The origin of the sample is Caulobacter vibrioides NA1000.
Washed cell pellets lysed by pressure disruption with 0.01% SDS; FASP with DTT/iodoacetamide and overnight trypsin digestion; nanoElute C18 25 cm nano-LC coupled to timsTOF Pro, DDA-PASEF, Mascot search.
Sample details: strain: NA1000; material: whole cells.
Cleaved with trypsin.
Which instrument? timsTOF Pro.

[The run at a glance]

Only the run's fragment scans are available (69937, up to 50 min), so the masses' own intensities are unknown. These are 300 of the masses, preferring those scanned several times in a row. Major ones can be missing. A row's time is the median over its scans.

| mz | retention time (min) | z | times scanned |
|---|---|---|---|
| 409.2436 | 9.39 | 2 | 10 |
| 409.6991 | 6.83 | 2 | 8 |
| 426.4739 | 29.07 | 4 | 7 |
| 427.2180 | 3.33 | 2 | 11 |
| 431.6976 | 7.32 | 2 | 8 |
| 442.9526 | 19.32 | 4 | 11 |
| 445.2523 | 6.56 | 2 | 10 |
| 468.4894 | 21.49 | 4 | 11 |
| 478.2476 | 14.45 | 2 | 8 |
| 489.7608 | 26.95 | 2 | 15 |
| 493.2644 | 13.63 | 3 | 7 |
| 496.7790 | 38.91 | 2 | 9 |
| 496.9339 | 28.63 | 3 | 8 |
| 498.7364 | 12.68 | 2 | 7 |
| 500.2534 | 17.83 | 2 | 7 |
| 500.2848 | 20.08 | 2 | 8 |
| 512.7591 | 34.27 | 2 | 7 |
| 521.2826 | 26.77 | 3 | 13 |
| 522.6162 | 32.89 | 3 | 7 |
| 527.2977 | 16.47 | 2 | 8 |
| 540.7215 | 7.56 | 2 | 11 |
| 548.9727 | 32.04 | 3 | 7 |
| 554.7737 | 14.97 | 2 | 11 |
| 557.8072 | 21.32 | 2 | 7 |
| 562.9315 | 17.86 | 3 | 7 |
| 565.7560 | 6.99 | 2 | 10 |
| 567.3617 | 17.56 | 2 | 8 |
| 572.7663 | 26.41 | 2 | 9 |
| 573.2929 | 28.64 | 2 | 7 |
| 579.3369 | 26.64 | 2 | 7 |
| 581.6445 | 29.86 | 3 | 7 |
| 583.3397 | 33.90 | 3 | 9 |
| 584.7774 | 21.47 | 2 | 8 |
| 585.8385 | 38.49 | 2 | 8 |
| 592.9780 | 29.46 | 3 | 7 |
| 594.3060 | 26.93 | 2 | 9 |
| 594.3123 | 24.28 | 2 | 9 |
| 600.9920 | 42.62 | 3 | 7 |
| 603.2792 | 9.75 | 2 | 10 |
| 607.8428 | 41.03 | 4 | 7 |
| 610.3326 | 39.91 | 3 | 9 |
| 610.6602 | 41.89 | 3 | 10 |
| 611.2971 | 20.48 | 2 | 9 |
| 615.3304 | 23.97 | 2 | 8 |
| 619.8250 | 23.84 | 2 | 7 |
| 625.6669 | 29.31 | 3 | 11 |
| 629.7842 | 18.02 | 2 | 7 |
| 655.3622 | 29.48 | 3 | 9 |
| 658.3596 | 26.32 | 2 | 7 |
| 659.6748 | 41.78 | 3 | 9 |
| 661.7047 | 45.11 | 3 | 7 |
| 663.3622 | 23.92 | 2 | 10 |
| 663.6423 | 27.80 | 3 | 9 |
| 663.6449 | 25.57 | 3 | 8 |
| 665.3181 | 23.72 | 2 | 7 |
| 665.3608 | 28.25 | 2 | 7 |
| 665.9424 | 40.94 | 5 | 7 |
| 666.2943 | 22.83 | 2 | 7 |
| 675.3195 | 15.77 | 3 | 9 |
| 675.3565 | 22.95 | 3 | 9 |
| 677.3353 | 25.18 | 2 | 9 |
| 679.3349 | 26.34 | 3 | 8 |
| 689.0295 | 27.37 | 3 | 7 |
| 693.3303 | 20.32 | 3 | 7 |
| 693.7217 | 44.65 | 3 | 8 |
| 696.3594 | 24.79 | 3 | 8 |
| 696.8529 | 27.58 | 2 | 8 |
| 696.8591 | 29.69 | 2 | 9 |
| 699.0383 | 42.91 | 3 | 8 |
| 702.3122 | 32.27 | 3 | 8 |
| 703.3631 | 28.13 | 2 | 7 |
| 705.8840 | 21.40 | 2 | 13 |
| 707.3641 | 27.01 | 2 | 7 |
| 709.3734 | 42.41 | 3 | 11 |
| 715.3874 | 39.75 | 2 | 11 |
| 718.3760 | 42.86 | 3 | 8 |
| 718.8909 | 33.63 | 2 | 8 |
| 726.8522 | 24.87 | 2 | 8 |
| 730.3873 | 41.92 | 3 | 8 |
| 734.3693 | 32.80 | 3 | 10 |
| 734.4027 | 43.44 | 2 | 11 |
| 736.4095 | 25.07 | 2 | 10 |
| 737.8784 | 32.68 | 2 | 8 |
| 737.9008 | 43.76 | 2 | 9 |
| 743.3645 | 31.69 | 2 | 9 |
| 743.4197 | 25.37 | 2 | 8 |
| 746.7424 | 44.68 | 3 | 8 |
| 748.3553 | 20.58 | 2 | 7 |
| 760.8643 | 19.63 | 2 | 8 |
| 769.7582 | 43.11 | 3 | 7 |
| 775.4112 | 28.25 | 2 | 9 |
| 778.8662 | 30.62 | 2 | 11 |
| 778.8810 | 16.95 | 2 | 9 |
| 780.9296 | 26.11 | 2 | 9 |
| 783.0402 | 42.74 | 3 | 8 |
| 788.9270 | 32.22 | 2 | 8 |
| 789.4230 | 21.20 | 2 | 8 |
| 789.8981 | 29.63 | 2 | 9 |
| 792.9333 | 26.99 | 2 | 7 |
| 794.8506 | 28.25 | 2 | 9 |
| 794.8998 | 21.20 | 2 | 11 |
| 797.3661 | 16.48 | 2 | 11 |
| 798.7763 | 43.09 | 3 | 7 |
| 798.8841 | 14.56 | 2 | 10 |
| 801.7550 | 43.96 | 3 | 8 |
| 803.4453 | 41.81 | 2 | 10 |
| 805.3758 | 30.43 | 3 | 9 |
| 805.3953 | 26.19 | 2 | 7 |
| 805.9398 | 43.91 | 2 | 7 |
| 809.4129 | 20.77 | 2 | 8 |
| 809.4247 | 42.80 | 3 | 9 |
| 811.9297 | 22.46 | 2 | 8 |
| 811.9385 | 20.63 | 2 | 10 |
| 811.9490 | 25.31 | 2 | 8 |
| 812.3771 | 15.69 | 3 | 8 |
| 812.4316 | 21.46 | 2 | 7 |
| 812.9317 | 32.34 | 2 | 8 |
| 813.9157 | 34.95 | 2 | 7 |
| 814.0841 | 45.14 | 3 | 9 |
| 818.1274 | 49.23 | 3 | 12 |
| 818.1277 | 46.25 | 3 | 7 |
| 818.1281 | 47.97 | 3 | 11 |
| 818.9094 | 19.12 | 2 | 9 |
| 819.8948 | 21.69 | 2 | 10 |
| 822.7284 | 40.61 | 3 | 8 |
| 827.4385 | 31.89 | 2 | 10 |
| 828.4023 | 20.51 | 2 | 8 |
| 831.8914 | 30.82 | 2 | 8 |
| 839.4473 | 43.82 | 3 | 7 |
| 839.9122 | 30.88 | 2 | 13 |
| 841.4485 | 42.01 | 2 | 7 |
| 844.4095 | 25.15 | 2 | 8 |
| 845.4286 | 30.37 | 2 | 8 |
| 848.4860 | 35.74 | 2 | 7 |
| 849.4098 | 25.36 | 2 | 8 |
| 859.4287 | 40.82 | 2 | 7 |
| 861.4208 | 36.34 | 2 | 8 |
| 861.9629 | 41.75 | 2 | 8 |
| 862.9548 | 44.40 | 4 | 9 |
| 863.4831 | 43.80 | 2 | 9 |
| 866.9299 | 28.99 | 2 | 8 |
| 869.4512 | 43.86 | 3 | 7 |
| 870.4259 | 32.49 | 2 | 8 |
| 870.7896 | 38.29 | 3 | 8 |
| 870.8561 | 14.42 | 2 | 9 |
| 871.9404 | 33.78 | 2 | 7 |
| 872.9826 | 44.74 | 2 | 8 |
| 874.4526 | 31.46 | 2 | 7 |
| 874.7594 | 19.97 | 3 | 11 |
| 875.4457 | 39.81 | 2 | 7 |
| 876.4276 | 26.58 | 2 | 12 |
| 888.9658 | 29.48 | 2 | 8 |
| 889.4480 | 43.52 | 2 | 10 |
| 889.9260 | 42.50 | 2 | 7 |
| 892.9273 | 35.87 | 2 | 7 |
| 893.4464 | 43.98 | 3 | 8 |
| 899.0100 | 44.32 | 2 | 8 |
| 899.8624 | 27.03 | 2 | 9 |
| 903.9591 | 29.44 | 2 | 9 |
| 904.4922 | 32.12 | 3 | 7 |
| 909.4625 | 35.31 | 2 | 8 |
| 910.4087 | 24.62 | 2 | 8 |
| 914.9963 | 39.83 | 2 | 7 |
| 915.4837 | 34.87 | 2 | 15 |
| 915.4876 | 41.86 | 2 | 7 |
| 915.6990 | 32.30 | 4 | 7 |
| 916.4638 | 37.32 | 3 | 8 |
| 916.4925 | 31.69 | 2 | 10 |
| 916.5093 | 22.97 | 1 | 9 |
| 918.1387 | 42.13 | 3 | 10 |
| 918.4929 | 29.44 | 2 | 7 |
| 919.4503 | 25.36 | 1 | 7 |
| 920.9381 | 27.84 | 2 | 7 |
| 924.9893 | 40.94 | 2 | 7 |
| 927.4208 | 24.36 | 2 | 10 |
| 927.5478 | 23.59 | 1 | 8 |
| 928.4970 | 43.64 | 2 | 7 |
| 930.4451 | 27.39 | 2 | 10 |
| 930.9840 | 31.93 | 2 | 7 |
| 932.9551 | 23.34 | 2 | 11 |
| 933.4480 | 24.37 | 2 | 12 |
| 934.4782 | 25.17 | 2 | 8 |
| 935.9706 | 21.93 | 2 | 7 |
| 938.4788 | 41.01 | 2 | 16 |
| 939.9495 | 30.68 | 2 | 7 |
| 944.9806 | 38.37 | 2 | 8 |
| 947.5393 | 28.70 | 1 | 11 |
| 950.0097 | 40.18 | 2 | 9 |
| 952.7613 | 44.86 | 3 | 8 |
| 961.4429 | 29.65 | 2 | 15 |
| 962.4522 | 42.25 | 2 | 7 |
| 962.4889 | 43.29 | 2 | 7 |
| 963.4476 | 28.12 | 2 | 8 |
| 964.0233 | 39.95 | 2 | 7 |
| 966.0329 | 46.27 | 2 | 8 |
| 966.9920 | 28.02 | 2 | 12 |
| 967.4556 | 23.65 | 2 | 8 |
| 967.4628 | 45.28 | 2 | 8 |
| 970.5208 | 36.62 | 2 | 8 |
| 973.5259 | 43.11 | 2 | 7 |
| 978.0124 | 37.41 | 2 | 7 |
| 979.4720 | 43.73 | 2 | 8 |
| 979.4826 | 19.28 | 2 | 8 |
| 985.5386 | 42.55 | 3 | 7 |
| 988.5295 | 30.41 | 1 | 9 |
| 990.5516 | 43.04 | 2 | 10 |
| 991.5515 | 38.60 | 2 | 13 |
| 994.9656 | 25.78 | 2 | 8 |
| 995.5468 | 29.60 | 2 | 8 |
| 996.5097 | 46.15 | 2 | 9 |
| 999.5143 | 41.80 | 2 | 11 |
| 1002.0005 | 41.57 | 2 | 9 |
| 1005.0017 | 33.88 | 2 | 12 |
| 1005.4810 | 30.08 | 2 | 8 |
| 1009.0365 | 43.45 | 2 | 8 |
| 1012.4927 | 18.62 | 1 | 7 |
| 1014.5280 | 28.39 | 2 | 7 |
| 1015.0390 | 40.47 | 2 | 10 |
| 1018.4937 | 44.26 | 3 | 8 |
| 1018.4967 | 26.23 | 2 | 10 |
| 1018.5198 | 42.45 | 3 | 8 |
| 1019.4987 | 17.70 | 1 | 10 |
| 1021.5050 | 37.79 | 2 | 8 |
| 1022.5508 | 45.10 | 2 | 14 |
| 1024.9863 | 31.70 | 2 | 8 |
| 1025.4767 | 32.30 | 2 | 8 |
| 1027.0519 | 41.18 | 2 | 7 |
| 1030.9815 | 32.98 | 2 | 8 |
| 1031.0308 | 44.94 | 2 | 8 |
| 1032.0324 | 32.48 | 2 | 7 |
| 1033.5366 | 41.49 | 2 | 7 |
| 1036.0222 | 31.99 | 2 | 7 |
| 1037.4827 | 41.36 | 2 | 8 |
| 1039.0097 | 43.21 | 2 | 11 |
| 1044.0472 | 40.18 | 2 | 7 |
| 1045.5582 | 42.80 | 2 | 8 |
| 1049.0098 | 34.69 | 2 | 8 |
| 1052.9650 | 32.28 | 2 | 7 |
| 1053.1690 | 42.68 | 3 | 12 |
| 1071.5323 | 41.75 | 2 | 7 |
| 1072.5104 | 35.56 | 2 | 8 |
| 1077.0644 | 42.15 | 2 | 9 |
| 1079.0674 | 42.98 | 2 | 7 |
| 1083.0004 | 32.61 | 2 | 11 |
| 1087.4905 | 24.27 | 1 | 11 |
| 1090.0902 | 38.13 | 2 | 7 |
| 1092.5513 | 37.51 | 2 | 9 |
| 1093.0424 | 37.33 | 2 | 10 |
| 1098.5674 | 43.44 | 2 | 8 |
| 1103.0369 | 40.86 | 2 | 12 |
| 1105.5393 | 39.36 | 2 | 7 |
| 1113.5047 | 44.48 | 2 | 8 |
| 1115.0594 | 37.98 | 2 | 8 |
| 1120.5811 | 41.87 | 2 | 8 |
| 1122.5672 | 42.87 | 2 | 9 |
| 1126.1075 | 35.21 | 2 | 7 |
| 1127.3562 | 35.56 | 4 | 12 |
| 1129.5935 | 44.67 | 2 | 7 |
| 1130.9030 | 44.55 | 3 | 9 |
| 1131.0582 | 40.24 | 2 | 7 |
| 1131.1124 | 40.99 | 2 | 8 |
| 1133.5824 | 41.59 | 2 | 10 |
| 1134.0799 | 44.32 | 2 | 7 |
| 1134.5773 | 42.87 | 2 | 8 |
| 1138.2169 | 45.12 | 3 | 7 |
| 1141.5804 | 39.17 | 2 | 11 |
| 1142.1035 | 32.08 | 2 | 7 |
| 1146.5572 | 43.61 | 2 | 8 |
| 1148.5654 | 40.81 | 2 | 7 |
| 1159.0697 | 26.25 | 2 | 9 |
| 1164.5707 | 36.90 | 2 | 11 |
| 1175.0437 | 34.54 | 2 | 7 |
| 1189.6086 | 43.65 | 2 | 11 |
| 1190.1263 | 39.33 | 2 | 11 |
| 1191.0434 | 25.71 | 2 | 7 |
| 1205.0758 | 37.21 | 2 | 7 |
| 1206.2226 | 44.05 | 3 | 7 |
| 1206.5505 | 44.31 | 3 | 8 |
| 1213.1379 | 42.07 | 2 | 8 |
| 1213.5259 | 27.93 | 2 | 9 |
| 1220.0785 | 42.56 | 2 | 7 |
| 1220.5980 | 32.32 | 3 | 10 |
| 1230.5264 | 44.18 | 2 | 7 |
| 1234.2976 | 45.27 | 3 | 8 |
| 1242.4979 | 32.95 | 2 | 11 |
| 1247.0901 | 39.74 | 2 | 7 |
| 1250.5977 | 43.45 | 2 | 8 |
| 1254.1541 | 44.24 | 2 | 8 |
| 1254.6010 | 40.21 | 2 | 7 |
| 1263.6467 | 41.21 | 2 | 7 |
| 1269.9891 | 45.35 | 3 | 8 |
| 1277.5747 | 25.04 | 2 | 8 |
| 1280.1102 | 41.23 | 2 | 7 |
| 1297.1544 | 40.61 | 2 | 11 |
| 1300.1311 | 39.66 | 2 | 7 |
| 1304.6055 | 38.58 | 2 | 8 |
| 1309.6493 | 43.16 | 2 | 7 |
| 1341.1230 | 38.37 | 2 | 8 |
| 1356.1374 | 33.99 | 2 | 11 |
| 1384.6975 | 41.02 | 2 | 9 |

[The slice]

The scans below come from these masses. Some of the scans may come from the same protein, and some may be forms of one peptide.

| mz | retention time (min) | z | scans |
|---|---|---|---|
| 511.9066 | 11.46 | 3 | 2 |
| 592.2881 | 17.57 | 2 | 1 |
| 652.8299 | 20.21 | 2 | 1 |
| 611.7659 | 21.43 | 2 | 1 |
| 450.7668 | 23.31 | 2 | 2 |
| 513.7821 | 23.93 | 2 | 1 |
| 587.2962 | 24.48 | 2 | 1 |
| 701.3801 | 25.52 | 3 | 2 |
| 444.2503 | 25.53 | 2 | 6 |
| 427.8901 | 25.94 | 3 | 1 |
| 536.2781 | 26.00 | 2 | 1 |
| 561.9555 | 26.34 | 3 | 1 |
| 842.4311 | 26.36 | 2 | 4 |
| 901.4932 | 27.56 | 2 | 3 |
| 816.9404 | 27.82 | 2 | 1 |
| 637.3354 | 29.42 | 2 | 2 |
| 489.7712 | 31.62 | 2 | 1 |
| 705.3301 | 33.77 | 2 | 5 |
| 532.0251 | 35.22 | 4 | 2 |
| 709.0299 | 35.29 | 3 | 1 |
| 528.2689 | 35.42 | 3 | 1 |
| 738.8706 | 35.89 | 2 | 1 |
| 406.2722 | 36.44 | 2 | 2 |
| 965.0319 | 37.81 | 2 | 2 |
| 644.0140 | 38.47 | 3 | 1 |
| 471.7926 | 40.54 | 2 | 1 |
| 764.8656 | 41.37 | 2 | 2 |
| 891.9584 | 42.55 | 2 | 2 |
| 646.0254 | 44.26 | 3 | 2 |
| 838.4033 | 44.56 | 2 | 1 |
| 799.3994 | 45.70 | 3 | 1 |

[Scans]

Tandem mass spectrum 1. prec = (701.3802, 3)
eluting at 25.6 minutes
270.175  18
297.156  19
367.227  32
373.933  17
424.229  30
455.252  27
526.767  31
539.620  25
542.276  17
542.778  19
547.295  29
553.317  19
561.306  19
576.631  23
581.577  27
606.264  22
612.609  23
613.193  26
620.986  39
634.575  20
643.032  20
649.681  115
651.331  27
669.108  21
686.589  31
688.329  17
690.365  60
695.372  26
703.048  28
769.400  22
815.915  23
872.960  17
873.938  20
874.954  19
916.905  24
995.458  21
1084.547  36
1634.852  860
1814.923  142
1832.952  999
Annotated peaks:
561.306 → y6
542.276 → y11 2+
690.365 → y14 2+
769.400 → y16 2+
1634.852 → y17
1832.952 → y19
1814.923 → y19-H2O
695.372 → prec-H2O 3+
542.778 → y11 2+ 13C
Matches:
#1 GVIPTPSAPAKPPEAQGGKDGK | 0.90
Protein: Exported protein (CCNA_01521, A0A0H3C6U0)

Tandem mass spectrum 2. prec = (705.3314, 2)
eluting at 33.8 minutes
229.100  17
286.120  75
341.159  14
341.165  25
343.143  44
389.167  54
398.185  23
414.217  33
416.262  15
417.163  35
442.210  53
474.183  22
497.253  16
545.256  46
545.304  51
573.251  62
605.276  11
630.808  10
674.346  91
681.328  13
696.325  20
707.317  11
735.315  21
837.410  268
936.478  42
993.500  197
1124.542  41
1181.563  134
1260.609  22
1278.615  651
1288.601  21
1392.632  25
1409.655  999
Annotated peaks:
416.262 → y3
545.304 → y4
674.346 → y5
837.410 → y6
936.478 → y7
993.500 → y8
497.253 → y8 2+
1124.542 → y9
1181.563 → y10
1278.615 → y11
229.100 → b2
286.120 → b3
417.163 → b4
474.183 → b5
573.251 → b6
1260.609 → y11-H2O
630.808 → y11-H2O 2+
389.167 → a4
545.256 → a6
696.325 → prec-H2O 2+
1409.655 → prec
343.143 → int PGMG
442.210 → int PGMGV
605.276 → int PGMGVY
Matches:
#1 MPGMGVYEEQIR | 0.99
Protein: Methyl-accepting chemotaxis protein (CCNA_00543, A0A0H3C4X3)

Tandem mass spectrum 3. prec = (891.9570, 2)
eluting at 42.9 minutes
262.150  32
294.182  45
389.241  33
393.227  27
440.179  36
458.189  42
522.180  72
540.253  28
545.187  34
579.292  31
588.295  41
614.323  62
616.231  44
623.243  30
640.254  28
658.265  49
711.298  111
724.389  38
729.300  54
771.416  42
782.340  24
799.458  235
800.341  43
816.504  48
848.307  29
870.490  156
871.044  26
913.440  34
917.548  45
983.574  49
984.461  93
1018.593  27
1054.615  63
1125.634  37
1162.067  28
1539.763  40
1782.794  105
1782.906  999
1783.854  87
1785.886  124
Annotated peaks:
389.241 → y3
799.458 → y7
870.490 → y8
983.574 → y9
1054.615 → y10
1125.634 → y11
458.189 → b5
658.265 → b7
729.300 → b8
800.341 → b9
984.461 → b11
440.179 → b5-H2O
640.254 → b7-H2O
711.298 → b8-H2O
782.340 → b9-H2O
1782.906 → prec
Matches:
#1 LN[+0.9840]GGDAEAALAPIEAELK | 0.85
Protein: Exported protein (CCNA_01521, A0A0H3C6U0)

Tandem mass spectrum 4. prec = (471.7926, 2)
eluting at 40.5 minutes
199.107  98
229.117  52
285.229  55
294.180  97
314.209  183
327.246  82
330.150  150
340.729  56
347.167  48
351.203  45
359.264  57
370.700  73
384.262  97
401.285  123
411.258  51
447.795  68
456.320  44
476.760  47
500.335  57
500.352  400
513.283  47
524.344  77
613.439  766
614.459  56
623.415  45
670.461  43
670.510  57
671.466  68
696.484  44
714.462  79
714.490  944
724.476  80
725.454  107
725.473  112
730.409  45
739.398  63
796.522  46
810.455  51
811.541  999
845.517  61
Annotated peaks:
401.285 → y3
500.352 → y4
613.439 → y5
714.490 → y6
811.541 → y7
330.150 → b3
384.262 → y3-NH3
696.484 → y6-H2O
199.107 → int PT
314.209 → int TLV
411.258 → int PTLV
524.344 → int PTLVL
Matches:
#1 MPTLVLLR | 0.99
Protein: 2,3-bisphosphoglycerate-dependent phosphoglycerate mutase (gpmA, B8GYN6)

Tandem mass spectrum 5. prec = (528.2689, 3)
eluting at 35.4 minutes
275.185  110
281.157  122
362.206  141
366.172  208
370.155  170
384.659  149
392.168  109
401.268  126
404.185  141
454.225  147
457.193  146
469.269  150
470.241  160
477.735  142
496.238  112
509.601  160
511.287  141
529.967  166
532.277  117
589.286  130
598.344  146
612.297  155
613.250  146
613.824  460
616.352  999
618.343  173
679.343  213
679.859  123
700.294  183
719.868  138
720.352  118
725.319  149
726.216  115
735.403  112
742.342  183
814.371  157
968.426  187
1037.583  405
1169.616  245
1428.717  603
Annotated peaks:
616.352 → y5
469.269 → y8 2+
1169.616 → y10
613.824 → y11 2+
679.343 → y12 2+
1428.717 → y13
392.168 → b8 2+
370.155 → int MTH
470.241 → int PLMQ
Matches:
#1 GPAMGMTHALPLMQK | 0.99
Protein: D-xylose 1-dehydrogenase (CCNA_00092, A0A0H3C5X9)

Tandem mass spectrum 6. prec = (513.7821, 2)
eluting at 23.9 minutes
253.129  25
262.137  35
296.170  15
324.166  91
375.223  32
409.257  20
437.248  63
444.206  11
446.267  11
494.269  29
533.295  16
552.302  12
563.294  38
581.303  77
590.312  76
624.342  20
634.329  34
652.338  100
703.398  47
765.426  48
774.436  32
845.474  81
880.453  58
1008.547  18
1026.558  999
Annotated peaks: none
Matches: unassigned

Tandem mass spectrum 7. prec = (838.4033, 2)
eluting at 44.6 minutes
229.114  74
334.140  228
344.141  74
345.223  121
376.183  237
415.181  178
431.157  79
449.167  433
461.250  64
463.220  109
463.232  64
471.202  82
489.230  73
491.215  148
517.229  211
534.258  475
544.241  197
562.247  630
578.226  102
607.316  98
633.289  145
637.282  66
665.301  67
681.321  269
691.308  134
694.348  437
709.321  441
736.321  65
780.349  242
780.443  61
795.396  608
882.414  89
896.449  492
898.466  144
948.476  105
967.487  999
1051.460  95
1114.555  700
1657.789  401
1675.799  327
Annotated peaks:
345.223 → y3
607.316 → y5
694.348 → y6
795.396 → y7
896.449 → y8
967.487 → y9
1114.555 → y10
334.140 → b3
449.167 → b4
562.247 → b5
709.321 → b6
780.349 → b7
431.157 → b4-H2O
544.241 → b5-H2O
691.308 → b6-H2O
1051.460 → b10-H2O
534.258 → a5
681.321 → a6
1675.799 → prec
415.181 → int ADDL
463.220 → int SFDL
491.215 → int DDLF
Matches:
#1 FADDLFATTSFDLGR | 0.99
Protein: Serine--tRNA ligase (serS, B8GX53)

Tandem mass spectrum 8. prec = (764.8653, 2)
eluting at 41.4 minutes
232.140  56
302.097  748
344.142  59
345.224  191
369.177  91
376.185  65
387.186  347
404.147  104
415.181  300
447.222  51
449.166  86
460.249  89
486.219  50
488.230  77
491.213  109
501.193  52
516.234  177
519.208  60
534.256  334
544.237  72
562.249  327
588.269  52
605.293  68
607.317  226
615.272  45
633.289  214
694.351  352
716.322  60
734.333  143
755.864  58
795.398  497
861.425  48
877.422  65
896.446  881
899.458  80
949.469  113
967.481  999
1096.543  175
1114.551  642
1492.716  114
Relative to scan 7, this peptide measures about 147.08 Da lighter. Recurring here: scan 7's y3, y5, y6, y7, y8, y9 and y10. Moved by the same mass: scan 7's b4 to 302.097 (b3 here), b5 to 415.181 (b4 here), b6 to 562.249 (b5 here), b7 to 633.289 (b6 here).
Annotated peaks:
232.140 → y2
345.224 → y3
460.249 → y4
607.317 → y5
694.351 → y6
795.398 → y7
896.446 → y8
967.481 → y9
1114.551 → y10
302.097 → b3
415.181 → b4
562.249 → b5
633.289 → b6
734.333 → b7
949.469 → y9-H2O
1096.543 → y10-H2O
544.237 → b5-H2O
615.272 → b6-H2O
716.322 → b7-H2O
387.186 → a4
534.256 → a5
605.293 → a6
755.864 → prec-H2O 2+
344.142 → int DDL
376.185 → int DLF
447.222 → int DLFA
491.213 → int DDLF
Matches:
#1 ADDLFATTSFDLGR | 0.99
Protein: Serine--tRNA ligase (serS, B8GX53)

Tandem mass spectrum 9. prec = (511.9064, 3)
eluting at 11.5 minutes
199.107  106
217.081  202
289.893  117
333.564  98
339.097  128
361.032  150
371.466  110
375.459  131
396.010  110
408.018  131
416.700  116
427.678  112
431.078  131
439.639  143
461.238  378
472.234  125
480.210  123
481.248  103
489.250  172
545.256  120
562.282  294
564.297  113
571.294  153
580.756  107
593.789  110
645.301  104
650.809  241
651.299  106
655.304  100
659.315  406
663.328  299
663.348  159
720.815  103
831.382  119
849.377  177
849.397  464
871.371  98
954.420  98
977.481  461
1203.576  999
Annotated peaks:
461.238 → y5
562.282 → y6
663.328 → y7
849.397 → y9
977.481 → y10
489.250 → y10 2+
1203.576 → y12
659.315 → y13 2+
217.081 → b2
871.371 → b8
545.256 → y6-NH3
831.382 → y9-H2O
593.789 → y12-NH3 2+
650.809 → y13-NH3 2+
427.678 → b8-NH3 2+
954.420 → b9-H2O
Matches:
#1 SENPEKGETTAGGEK | 0.99
Protein: Methyl-accepting chemotaxis protein (CCNA_00543, A0A0H3C4X3)

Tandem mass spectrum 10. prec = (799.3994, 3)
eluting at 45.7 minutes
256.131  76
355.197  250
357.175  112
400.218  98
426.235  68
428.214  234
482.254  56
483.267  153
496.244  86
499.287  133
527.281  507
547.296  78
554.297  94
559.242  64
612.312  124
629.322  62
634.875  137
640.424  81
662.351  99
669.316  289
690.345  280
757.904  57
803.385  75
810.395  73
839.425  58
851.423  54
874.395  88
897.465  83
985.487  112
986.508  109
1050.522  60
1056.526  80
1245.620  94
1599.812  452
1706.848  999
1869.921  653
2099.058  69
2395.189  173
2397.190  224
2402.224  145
Annotated peaks:
483.267 → y5
612.312 → y6
897.465 → y8
1706.848 → y16
1869.921 → y17
428.214 → b5
527.281 → b6
690.345 → b7
400.218 → a5
499.287 → a6
662.351 → a7
357.175 → int GGLE
Matches:
#1 AGGLEVYPVEDAAQVVWEAAHGK | 0.90
Protein: SDR family dehydrogenase, group 9 (CCNA_03061, A0A0H3CC91)

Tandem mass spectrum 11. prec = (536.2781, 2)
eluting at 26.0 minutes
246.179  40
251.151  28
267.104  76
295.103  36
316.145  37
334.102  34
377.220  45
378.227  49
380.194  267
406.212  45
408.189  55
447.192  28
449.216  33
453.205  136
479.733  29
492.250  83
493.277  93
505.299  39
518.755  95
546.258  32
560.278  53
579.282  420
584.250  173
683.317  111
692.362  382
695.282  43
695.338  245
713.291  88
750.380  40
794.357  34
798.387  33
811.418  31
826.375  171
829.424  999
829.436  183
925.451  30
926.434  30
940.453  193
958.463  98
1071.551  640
Annotated peaks:
246.179 → y2
377.220 → y3
492.250 → y4
579.282 → y5
692.362 → y6
829.424 → y7
958.463 → y8
479.733 → y8 2+
380.194 → b3
493.277 → b4
695.338 → b6
826.375 → b7
925.451 → b8
811.418 → y7-H2O
406.212 → y7-H2O 2+
940.453 → y8-H2O
798.387 → a7
1071.551 → prec
251.151 → int HL
447.192 → int LSDM
Matches:
#1 LEHLSDMVK | 0.99
Protein: Methyl-accepting chemotaxis protein (CCNA_00543, A0A0H3C4X3)

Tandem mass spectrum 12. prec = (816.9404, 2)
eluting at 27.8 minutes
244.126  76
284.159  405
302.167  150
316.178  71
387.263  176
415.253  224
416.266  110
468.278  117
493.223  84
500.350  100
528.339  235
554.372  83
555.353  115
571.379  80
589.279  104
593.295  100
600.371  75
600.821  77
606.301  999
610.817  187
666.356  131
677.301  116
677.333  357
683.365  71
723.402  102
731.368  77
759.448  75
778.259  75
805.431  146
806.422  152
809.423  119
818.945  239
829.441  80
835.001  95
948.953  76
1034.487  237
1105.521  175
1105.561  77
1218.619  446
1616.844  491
Annotated peaks:
606.301 → y5
677.333 → y6
805.431 → y7
1034.487 → y9
1105.521 → y10
1218.619 → y11
666.356 → y12 2+
302.167 → b3
415.253 → b4
528.339 → b5
589.279 → y5-NH3
284.159 → b3-H2O
244.126 → int DK
Matches:
#1 STLILANDKAPNGYR | 0.99
Protein: Exported protein (CCNA_01521, A0A0H3C6U0)

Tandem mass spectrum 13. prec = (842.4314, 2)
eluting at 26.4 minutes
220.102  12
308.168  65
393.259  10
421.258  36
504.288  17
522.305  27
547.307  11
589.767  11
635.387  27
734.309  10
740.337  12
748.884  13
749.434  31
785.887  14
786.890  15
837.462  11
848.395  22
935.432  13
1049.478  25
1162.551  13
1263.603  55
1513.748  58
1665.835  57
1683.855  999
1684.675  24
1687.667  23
Annotated peaks:
547.307 → y5
848.395 → y8
935.432 → y9
1049.478 → y10
1162.551 → y11
1263.603 → y12
1513.748 → y14
785.887 → y15 2+
308.168 → b3
421.258 → b4
522.305 → b5
635.387 → b6
749.434 → b7
504.288 → b5-H2O
393.259 → a4
1683.855 → prec
Matches:
#1 IGHLTINSDGETAEVK | 0.99
Protein: Exported protein (CCNA_01521, A0A0H3C6U0)

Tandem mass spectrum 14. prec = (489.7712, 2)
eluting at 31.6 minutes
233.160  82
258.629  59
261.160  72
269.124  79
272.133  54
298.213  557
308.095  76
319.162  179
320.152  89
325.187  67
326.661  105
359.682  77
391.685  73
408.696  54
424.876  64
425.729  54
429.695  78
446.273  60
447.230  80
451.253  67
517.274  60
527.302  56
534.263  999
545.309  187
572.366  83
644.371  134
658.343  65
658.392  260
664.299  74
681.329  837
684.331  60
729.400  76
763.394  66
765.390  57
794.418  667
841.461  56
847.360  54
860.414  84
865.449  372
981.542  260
Annotated peaks:
447.230 → y4
534.263 → y5
681.329 → y6
794.418 → y7
865.449 → y8
298.213 → b3
258.629 → y5-H2O 2+
664.299 → y6-NH3
729.400 → b7-H2O
261.160 → int LF
Matches:
#1 IALFSQSGR | 0.99
Protein: Tryptophan halogenase superfamily protein (CCNA_02371, A0A0H3C9M7)

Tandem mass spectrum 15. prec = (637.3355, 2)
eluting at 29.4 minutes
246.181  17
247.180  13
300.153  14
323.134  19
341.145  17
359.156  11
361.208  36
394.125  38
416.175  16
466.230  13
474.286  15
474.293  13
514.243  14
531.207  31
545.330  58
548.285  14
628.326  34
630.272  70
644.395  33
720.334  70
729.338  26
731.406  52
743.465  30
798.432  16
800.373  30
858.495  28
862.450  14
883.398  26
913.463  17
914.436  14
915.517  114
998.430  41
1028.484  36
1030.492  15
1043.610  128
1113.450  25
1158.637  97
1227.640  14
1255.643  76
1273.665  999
Annotated peaks: none
Matches: not identified

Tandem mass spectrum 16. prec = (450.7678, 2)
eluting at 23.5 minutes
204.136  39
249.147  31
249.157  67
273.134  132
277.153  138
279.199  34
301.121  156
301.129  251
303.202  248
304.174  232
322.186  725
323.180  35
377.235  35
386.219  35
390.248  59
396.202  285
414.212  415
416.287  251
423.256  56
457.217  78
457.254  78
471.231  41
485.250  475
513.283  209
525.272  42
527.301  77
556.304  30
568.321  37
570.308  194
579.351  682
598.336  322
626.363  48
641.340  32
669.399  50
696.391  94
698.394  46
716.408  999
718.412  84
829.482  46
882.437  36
Annotated peaks:
204.136 → y2
303.202 → y3
416.287 → y4
579.351 → y5
716.408 → y6
322.186 → b3
485.250 → b4
598.336 → b5
304.174 → b3-H2O
457.254 → a4
249.157 → int YL-CO
273.134 → int HY-CO
277.153 → int YL
301.129 → int HY
414.212 → int LHY
513.283 → int HYLV
Matches:
#1 ALHYLVGK | 0.99
Protein: SDR family dehydrogenase, group 9 (CCNA_03061, A0A0H3CC91)

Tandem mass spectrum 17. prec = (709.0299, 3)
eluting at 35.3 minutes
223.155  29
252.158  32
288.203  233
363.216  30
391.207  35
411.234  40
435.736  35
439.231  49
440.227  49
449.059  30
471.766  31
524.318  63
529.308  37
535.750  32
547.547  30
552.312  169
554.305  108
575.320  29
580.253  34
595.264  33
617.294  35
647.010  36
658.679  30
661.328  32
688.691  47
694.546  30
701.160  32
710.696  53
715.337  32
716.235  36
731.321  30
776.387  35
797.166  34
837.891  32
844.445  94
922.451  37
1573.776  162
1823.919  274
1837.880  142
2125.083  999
Annotated peaks:
288.203 → y2
575.320 → y5
535.750 → y10 2+
1573.776 → y15
1823.919 → y17
439.231 → b4
552.312 → b5
471.766 → b9 2+
1837.880 → b18
411.234 → a4
524.318 → a5
2125.083 → prec
391.207 → int PGVH
Matches:
#1 TSIHLPGVHIDAHGDTADIR | 0.90
Protein: Exported protein (CCNA_01521, A0A0H3C6U0)

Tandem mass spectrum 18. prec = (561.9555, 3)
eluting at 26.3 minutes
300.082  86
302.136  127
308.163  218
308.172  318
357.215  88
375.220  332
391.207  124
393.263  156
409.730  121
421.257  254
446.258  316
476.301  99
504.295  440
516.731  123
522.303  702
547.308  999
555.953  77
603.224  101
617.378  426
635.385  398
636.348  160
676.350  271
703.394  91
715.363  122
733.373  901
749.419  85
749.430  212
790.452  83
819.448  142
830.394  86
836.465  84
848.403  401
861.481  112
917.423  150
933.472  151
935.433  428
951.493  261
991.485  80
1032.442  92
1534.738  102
Same neutral mass as scan 13, at another charge and at about the same time. Shared peaks include scan 13's b3, b4, b5, b6, b7, y5, y8 and y9.
Annotated peaks:
375.220 → y3
446.258 → y4
547.308 → y5
676.350 → y6
733.373 → y7
848.403 → y8
935.433 → y9
308.172 → b3
421.257 → b4
522.303 → b5
635.385 → b6
749.430 → b7
836.465 → b8
951.493 → b9
357.215 → y3-H2O
715.363 → y7-H2O
830.394 → y8-H2O
917.423 → y9-H2O
1032.442 → y10-NH3
516.731 → y10-NH3 2+
504.295 → b5-H2O
617.378 → b6-H2O
819.448 → b8-NH3
409.730 → b8-H2O 2+
933.472 → b9-H2O
991.485 → b10-NH3
393.263 → a4
555.953 → prec-H2O 3+
302.136 → int ETA
Matches:
#1 IGHLTINSDGETAEVK | 0.99
Protein: Exported protein (CCNA_01521, A0A0H3C6U0)

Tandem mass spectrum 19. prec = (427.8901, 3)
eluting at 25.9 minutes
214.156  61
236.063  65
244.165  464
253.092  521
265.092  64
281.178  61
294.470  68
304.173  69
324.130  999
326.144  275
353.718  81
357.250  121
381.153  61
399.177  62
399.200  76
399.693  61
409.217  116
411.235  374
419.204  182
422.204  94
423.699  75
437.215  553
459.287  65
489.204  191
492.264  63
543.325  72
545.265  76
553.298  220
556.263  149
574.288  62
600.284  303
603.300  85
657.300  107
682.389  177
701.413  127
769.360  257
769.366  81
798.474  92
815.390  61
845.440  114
Annotated peaks:
244.165 → y2
357.250 → y3
682.389 → y7
845.440 → y8
253.092 → b2
324.130 → b3
437.215 → b4
600.284 → b5
657.300 → b6
399.177 → b8 2+
419.204 → b4-H2O
409.217 → a4
326.144 → int GT[-18.0106]GQ
Matches:
#1 DHALYGT[-18.0106]GQLPK | 0.85
Protein: Serine--tRNA ligase (serS, B8GX53)

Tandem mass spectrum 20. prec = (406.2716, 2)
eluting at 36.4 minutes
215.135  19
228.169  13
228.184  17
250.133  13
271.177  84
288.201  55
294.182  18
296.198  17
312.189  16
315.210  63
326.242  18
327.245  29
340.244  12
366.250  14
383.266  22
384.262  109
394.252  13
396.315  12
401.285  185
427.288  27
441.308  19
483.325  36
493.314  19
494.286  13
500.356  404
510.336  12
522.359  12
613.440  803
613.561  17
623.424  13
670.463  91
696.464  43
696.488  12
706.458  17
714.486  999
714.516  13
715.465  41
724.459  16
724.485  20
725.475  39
Relative to scan 4, the neutral mass is about 131.04 Da lighter. Shared peaks include that scan's y3, y4, y5 and y6.
Annotated peaks:
288.201 → y2
401.285 → y3
500.356 → y4
613.440 → y5
714.486 → y6
312.189 → b3
271.177 → y2-NH3
384.262 → y3-NH3
483.325 → y4-NH3
696.488 → y6-H2O
294.182 → b3-H2O
326.242 → int LVL
427.288 → int TLVL
Matches:
#1 PTLVLLR | 0.99
Protein: 2,3-bisphosphoglycerate-dependent phosphoglycerate mutase (gpmA, B8GYN6)

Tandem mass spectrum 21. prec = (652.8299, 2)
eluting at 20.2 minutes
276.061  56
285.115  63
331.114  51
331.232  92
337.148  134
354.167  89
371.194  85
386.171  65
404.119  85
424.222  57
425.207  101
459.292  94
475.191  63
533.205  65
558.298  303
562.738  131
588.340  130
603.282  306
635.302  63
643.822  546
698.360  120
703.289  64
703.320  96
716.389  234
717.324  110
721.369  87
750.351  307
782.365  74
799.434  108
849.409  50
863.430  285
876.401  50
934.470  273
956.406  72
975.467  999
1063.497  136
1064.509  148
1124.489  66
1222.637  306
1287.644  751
Annotated peaks:
331.232 → y3
459.292 → y4
588.340 → y5
716.389 → y6
863.430 → y7
934.470 → y8
1063.497 → y9
371.194 → b3
717.324 → b6
799.434 → y7-CH4SO
354.167 → b3-NH3
424.222 → b4-H2O
425.207 → b4-NH3
782.365 → b7-CH4SO
956.406 → b8-H2O
643.822 → prec-H2O 2+
533.205 → int M[+15.9949]QEQ
1064.509 → y9 13C
Matches:
#1 QLEAM[+15.9949]QEQIAK | 0.99
Protein: Methyl-accepting chemotaxis protein (CCNA_00543, A0A0H3C4X3)

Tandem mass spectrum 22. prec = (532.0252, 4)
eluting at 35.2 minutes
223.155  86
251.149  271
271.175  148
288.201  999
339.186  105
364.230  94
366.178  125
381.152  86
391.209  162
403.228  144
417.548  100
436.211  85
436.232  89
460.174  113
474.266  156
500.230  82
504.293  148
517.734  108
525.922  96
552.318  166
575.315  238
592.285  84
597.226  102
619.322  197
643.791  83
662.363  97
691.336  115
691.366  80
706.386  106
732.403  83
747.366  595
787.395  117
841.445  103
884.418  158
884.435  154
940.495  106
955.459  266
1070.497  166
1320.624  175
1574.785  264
Same neutral mass as scan 17, at another charge and at about the same time. Recurring here: scan 17's b5, y2 and y5.
Annotated peaks:
288.201 → y2
403.228 → y3
474.266 → y4
575.315 → y5
747.366 → y7
884.418 → y8
955.459 → y9
1070.497 → y10
592.285 → y11 2+
1320.624 → y12
787.395 → y15 2+
552.318 → b5
706.386 → b7
271.175 → y2-NH3
223.155 → int IH-CO
251.149 → int IH
364.230 → int IHL
366.178 → int HID
381.152 → int DAHG
391.209 → int PGVH
504.293 → int PGVHI
619.322 → int PGVHID
Matches:
#1 TSIHLPGVHIDAHGDTADIR | 0.99
Protein: Exported protein (CCNA_01521, A0A0H3C6U0)

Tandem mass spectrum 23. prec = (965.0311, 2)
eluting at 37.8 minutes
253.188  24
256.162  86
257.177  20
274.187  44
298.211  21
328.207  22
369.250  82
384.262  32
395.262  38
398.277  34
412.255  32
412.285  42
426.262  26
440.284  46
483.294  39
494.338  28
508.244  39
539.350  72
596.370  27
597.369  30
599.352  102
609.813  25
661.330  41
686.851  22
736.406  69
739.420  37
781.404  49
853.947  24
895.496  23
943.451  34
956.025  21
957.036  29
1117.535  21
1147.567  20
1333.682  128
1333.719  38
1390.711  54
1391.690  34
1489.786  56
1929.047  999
Annotated peaks:
274.187 → y2
599.352 → y5
736.406 → y6
1333.682 → y12
1390.711 → y13
1489.786 → y14
256.162 → b3
369.250 → b4
440.284 → b5
539.350 → b6
596.370 → b7
609.813 → y11-H2O 2+
686.851 → y13-H2O 2+
956.025 → prec-H2O 2+
1929.047 → prec
298.211 → int ALL
Matches:
#1 AALLAVGPENGSIHPLDVR | 0.90
Protein: SDR family dehydrogenase, group 9 (CCNA_03061, A0A0H3CC91)

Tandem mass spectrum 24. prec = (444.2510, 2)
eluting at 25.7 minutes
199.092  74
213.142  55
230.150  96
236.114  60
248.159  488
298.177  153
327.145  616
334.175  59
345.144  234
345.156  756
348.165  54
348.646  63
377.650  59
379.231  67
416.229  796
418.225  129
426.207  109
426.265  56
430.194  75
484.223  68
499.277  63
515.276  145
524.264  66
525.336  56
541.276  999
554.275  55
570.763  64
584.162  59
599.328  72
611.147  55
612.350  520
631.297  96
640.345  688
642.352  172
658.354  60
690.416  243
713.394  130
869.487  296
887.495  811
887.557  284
Annotated peaks:
248.159 → y2
690.416 → y6
345.156 → b3
541.276 → b5
640.345 → b6
230.150 → y2-H2O
426.265 → y4-H2O
525.336 → y5-H2O
327.145 → b3-H2O
426.207 → b4-H2O
612.350 → a6
887.495 → prec
298.177 → int PVT
Matches:
#1 QS[-18.0106]FVPVTK | 0.75
Protein: 2,3-bisphosphoglycerate-dependent phosphoglycerate mutase (gpmA, B8GYN6), if the peptide is right

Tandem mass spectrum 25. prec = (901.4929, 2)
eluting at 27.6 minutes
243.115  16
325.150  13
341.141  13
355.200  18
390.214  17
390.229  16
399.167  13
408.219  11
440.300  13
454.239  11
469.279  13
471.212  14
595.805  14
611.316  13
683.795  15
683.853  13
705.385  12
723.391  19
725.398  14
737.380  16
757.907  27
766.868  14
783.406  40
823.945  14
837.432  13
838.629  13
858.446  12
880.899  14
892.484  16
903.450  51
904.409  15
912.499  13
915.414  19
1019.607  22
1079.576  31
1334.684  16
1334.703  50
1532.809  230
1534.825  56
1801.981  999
Annotated peaks:
783.406 → y8
1079.576 → y11
1334.703 → y14
1532.809 → y16
723.391 → b8
1019.607 → b11
757.907 → y16-H2O 2+
705.385 → b8-H2O
892.484 → prec-H2O 2+
1801.981 → prec
Matches:
#1 GVIPTPSAPAKPPEAQGGK | 0.60
Protein: Exported protein (CCNA_01521, A0A0H3C6U0), if the peptide is right

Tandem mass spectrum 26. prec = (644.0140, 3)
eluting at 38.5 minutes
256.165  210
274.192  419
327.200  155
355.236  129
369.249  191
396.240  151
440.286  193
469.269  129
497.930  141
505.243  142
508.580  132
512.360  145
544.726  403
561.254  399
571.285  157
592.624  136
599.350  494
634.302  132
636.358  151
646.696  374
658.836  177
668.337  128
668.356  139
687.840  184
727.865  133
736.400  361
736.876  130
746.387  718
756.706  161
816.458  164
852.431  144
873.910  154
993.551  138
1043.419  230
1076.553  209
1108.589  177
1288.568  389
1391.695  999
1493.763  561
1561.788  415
Against scan 23, this peptide measures about 0.97 Da heavier. Shared peaks include scan 23's b3, b4, b5, y2, y5 and y6. Moved by the same mass: scan 23's y13 to 1391.695.
Annotated peaks:
274.192 → y2
599.350 → y5
736.400 → y6
993.551 → y9
1108.589 → y10
1391.695 → y13
1561.788 → y15
256.165 → b3
369.249 → b4
440.286 → b5
658.836 → y12-H2O 2+
687.840 → y13-NH3 2+
736.876 → y14-H2O 2+
Matches:
#1 AALLAVGPEN[+0.9840]GSIHPLDVR | 0.95
Protein: SDR family dehydrogenase, group 9 (CCNA_03061, A0A0H3CC91)

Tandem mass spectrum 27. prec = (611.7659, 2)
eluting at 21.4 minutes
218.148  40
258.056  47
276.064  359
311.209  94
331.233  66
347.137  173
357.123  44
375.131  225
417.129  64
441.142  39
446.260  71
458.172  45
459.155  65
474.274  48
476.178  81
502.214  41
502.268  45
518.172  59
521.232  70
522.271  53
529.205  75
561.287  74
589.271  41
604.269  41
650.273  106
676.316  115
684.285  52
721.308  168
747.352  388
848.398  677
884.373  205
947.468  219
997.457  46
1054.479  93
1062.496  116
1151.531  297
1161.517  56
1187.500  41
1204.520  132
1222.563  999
Annotated peaks:
218.148 → y2
331.233 → y3
446.260 → y4
561.287 → y5
676.316 → y6
747.352 → y7
848.398 → y8
947.468 → y9
1062.496 → y10
276.064 → b2
375.131 → b3
476.178 → b4
258.056 → b2-H2O
357.123 → b3-H2O
458.172 → b4-H2O
529.205 → b5-H2O
347.137 → a3
Matches:
#1 C[+57.0215]DVTADDDLAK | 0.99
Protein: D-xylose 1-dehydrogenase (CCNA_00092, A0A0H3C5X9)

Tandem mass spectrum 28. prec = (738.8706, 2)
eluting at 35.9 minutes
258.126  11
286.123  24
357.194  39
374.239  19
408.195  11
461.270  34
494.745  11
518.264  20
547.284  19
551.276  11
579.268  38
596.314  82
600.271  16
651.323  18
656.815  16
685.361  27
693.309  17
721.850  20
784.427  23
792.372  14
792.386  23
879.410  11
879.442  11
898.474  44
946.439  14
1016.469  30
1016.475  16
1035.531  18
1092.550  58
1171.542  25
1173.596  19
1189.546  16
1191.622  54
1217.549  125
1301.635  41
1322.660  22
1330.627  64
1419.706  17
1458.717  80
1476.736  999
Annotated peaks: none
Matches: unassigned

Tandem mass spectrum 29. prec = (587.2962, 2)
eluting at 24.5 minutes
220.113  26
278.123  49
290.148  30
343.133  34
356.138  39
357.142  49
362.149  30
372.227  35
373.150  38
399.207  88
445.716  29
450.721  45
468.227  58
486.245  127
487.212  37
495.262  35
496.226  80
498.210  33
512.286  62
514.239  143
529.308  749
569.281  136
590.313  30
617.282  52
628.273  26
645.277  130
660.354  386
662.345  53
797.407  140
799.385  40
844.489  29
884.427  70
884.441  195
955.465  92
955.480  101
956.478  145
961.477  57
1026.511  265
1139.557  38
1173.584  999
Annotated peaks:
529.308 → y5
660.354 → y6
797.407 → y7
399.207 → y7 2+
884.441 → y8
955.480 → y9
1026.511 → y10
290.148 → b3
514.239 → b5
645.277 → b6
512.286 → y5-NH3
496.226 → b5-H2O
486.245 → a5
617.282 → a6
1173.584 → prec
356.138 → int SHM
373.150 → int MPGS
Matches:
#1 FAASHMPGSLR | 0.99
Protein: SDR family dehydrogenase, group 9 (CCNA_03061, A0A0H3CC91)

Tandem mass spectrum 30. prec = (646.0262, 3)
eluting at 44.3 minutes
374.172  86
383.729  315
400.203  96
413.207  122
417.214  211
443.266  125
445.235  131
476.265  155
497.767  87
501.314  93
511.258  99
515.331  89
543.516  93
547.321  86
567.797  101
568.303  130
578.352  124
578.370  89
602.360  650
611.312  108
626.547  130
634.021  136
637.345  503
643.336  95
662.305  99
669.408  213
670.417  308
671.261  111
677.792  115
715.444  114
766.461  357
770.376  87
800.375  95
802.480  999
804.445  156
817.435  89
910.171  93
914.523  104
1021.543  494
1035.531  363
Annotated peaks:
501.314 → y4
602.360 → y5
715.444 → y6
802.480 → y7
637.345 → b5
1035.531 → b9
567.797 → b10 2+
611.312 → b11 2+
817.435 → b7-H2O
568.303 → b10 2+ 13C
Matches:
#1 SHWLIPTAEVSLTNIVR | 0.90
Protein: Serine--tRNA ligase (serS, B8GX53)

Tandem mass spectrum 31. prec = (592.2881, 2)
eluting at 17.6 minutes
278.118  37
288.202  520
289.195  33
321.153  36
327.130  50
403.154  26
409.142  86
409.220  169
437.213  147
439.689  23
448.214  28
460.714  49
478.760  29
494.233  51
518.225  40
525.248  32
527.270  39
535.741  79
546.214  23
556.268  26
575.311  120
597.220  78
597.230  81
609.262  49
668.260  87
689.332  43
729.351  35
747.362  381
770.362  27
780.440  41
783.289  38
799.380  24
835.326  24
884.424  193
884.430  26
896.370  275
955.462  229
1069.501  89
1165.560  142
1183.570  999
Against scan 17, this peptide measures about 941.51 Da lighter. Recurring here: scan 17's y2, y5 and y10 2+. Moved by the same mass: that scan's b18 to 896.370 (b9 here).
Annotated peaks:
288.202 → y2
575.311 → y5
747.362 → y7
884.424 → y8
955.462 → y9
535.741 → y10 2+
437.213 → b4
494.233 → b5
609.262 → b6
896.370 → b9
729.351 → y7-H2O
439.689 → b9-H2O 2+
409.220 → a4
1183.570 → prec
Matches:
#1 IDAHGDTADIR | 0.99
Protein: Exported protein (CCNA_01521, A0A0H3C6U0)

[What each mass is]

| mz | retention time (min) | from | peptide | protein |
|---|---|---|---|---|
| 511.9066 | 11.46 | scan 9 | SENPEKGETTAGGEK | Methyl-accepting chemotaxis protein (A0A0H3C4X3) |
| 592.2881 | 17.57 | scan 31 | IDAHGDTADIR | Exported protein (A0A0H3C6U0) |
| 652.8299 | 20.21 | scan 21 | QLEAM[+15.9949]QEQIAK | Methyl-accepting chemotaxis protein (A0A0H3C4X3) |
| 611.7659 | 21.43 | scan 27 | C[+57.0215]DVTADDDLAK | D-xylose 1-dehydrogenase (A0A0H3C5X9) |
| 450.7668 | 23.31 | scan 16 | ALHYLVGK | SDR family dehydrogenase, group 9 (A0A0H3CC91) |
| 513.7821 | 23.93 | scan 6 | unassigned | - |
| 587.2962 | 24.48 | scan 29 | FAASHMPGSLR | SDR family dehydrogenase, group 9 (A0A0H3CC91) |
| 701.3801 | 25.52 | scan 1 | GVIPTPSAPAKPPEAQGGKDGK | Exported protein (A0A0H3C6U0) |
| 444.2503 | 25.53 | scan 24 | QS[-18.0106]FVPVTK (uncertain) | gpmA, if the peptide is right |
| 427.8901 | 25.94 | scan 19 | DHALYGT[-18.0106]GQLPK | serS |
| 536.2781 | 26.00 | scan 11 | LEHLSDMVK | Methyl-accepting chemotaxis protein (A0A0H3C4X3) |
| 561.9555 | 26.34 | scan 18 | IGHLTINSDGETAEVK | Exported protein (A0A0H3C6U0) |
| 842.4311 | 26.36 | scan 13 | IGHLTINSDGETAEVK | Exported protein (A0A0H3C6U0) |
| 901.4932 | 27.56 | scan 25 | GVIPTPSAPAKPPEAQGGK (uncertain) | Exported protein (A0A0H3C6U0), if the peptide is right |
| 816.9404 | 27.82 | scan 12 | STLILANDKAPNGYR | Exported protein (A0A0H3C6U0) |
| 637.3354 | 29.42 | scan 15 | unassigned | - |
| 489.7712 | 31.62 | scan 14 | IALFSQSGR | Tryptophan halogenase superfamily protein (A0A0H3C9M7) |
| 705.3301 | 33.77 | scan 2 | MPGMGVYEEQIR | Methyl-accepting chemotaxis protein (A0A0H3C4X3) |
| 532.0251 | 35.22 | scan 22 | TSIHLPGVHIDAHGDTADIR | Exported protein (A0A0H3C6U0) |
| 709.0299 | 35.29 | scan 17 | TSIHLPGVHIDAHGDTADIR | Exported protein (A0A0H3C6U0) |
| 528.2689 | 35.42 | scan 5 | GPAMGMTHALPLMQK | D-xylose 1-dehydrogenase (A0A0H3C5X9) |
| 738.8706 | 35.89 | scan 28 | unassigned | - |
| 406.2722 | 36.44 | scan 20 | PTLVLLR | gpmA |
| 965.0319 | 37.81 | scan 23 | AALLAVGPENGSIHPLDVR | SDR family dehydrogenase, group 9 (A0A0H3CC91) |
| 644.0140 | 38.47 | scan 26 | AALLAVGPEN[+0.9840]GSIHPLDVR | SDR family dehydrogenase, group 9 (A0A0H3CC91) |
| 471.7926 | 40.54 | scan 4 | MPTLVLLR | gpmA |
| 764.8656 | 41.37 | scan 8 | ADDLFATTSFDLGR | serS |
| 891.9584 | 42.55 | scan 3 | LN[+0.9840]GGDAEAALAPIEAELK | Exported protein (A0A0H3C6U0) |
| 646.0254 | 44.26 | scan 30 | SHWLIPTAEVSLTNIVR | serS |
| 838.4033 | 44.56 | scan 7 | FADDLFATTSFDLGR | serS |
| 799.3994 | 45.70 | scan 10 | AGGLEVYPVEDAAQVVWEAAHGK | SDR family dehydrogenase, group 9 (A0A0H3CC91) |

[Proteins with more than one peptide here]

- Scans 1, 3, 12, 13, 17, 18, 22 and 31: 6 peptides of Exported protein (CCNA_01521, A0A0H3C6U0). These scans cover residues 85-124, 127-162 and 212-226 of its 271 residues. Scan 25 may belong here too.
- Scans 2, 9, 11 and 21: 4 peptides of Methyl-accepting chemotaxis protein (CCNA_00543, A0A0H3C4X3). These scans cover residues 2-16, 43-51, 139-150 and 201-211 of its 216 residues.
- Scans 4 and 20: 2 peptides of 2,3-bisphosphoglycerate-dependent phosphoglycerate mutase (gpmA, B8GYN6). These scans cover residues 1-8 of its 237 residues. Scan 24 may belong here too.
- Scans 5 and 27: 2 peptides of D-xylose 1-dehydrogenase (CCNA_00092, A0A0H3C5X9). These scans cover residues 60-70 and 116-130 of its 296 residues.
- Scans 7, 8, 19 and 30: 4 peptides of Serine--tRNA ligase (serS, B8GX53). These scans cover residues 207-233 and 280-296 of its 482 residues.
- Scans 10, 16, 23, 26 and 29: 4 peptides of SDR family dehydrogenase, group 9 (CCNA_03061, A0A0H3CC91). These scans cover residues 54-72, 217-247 and 254-264 of its 273 residues.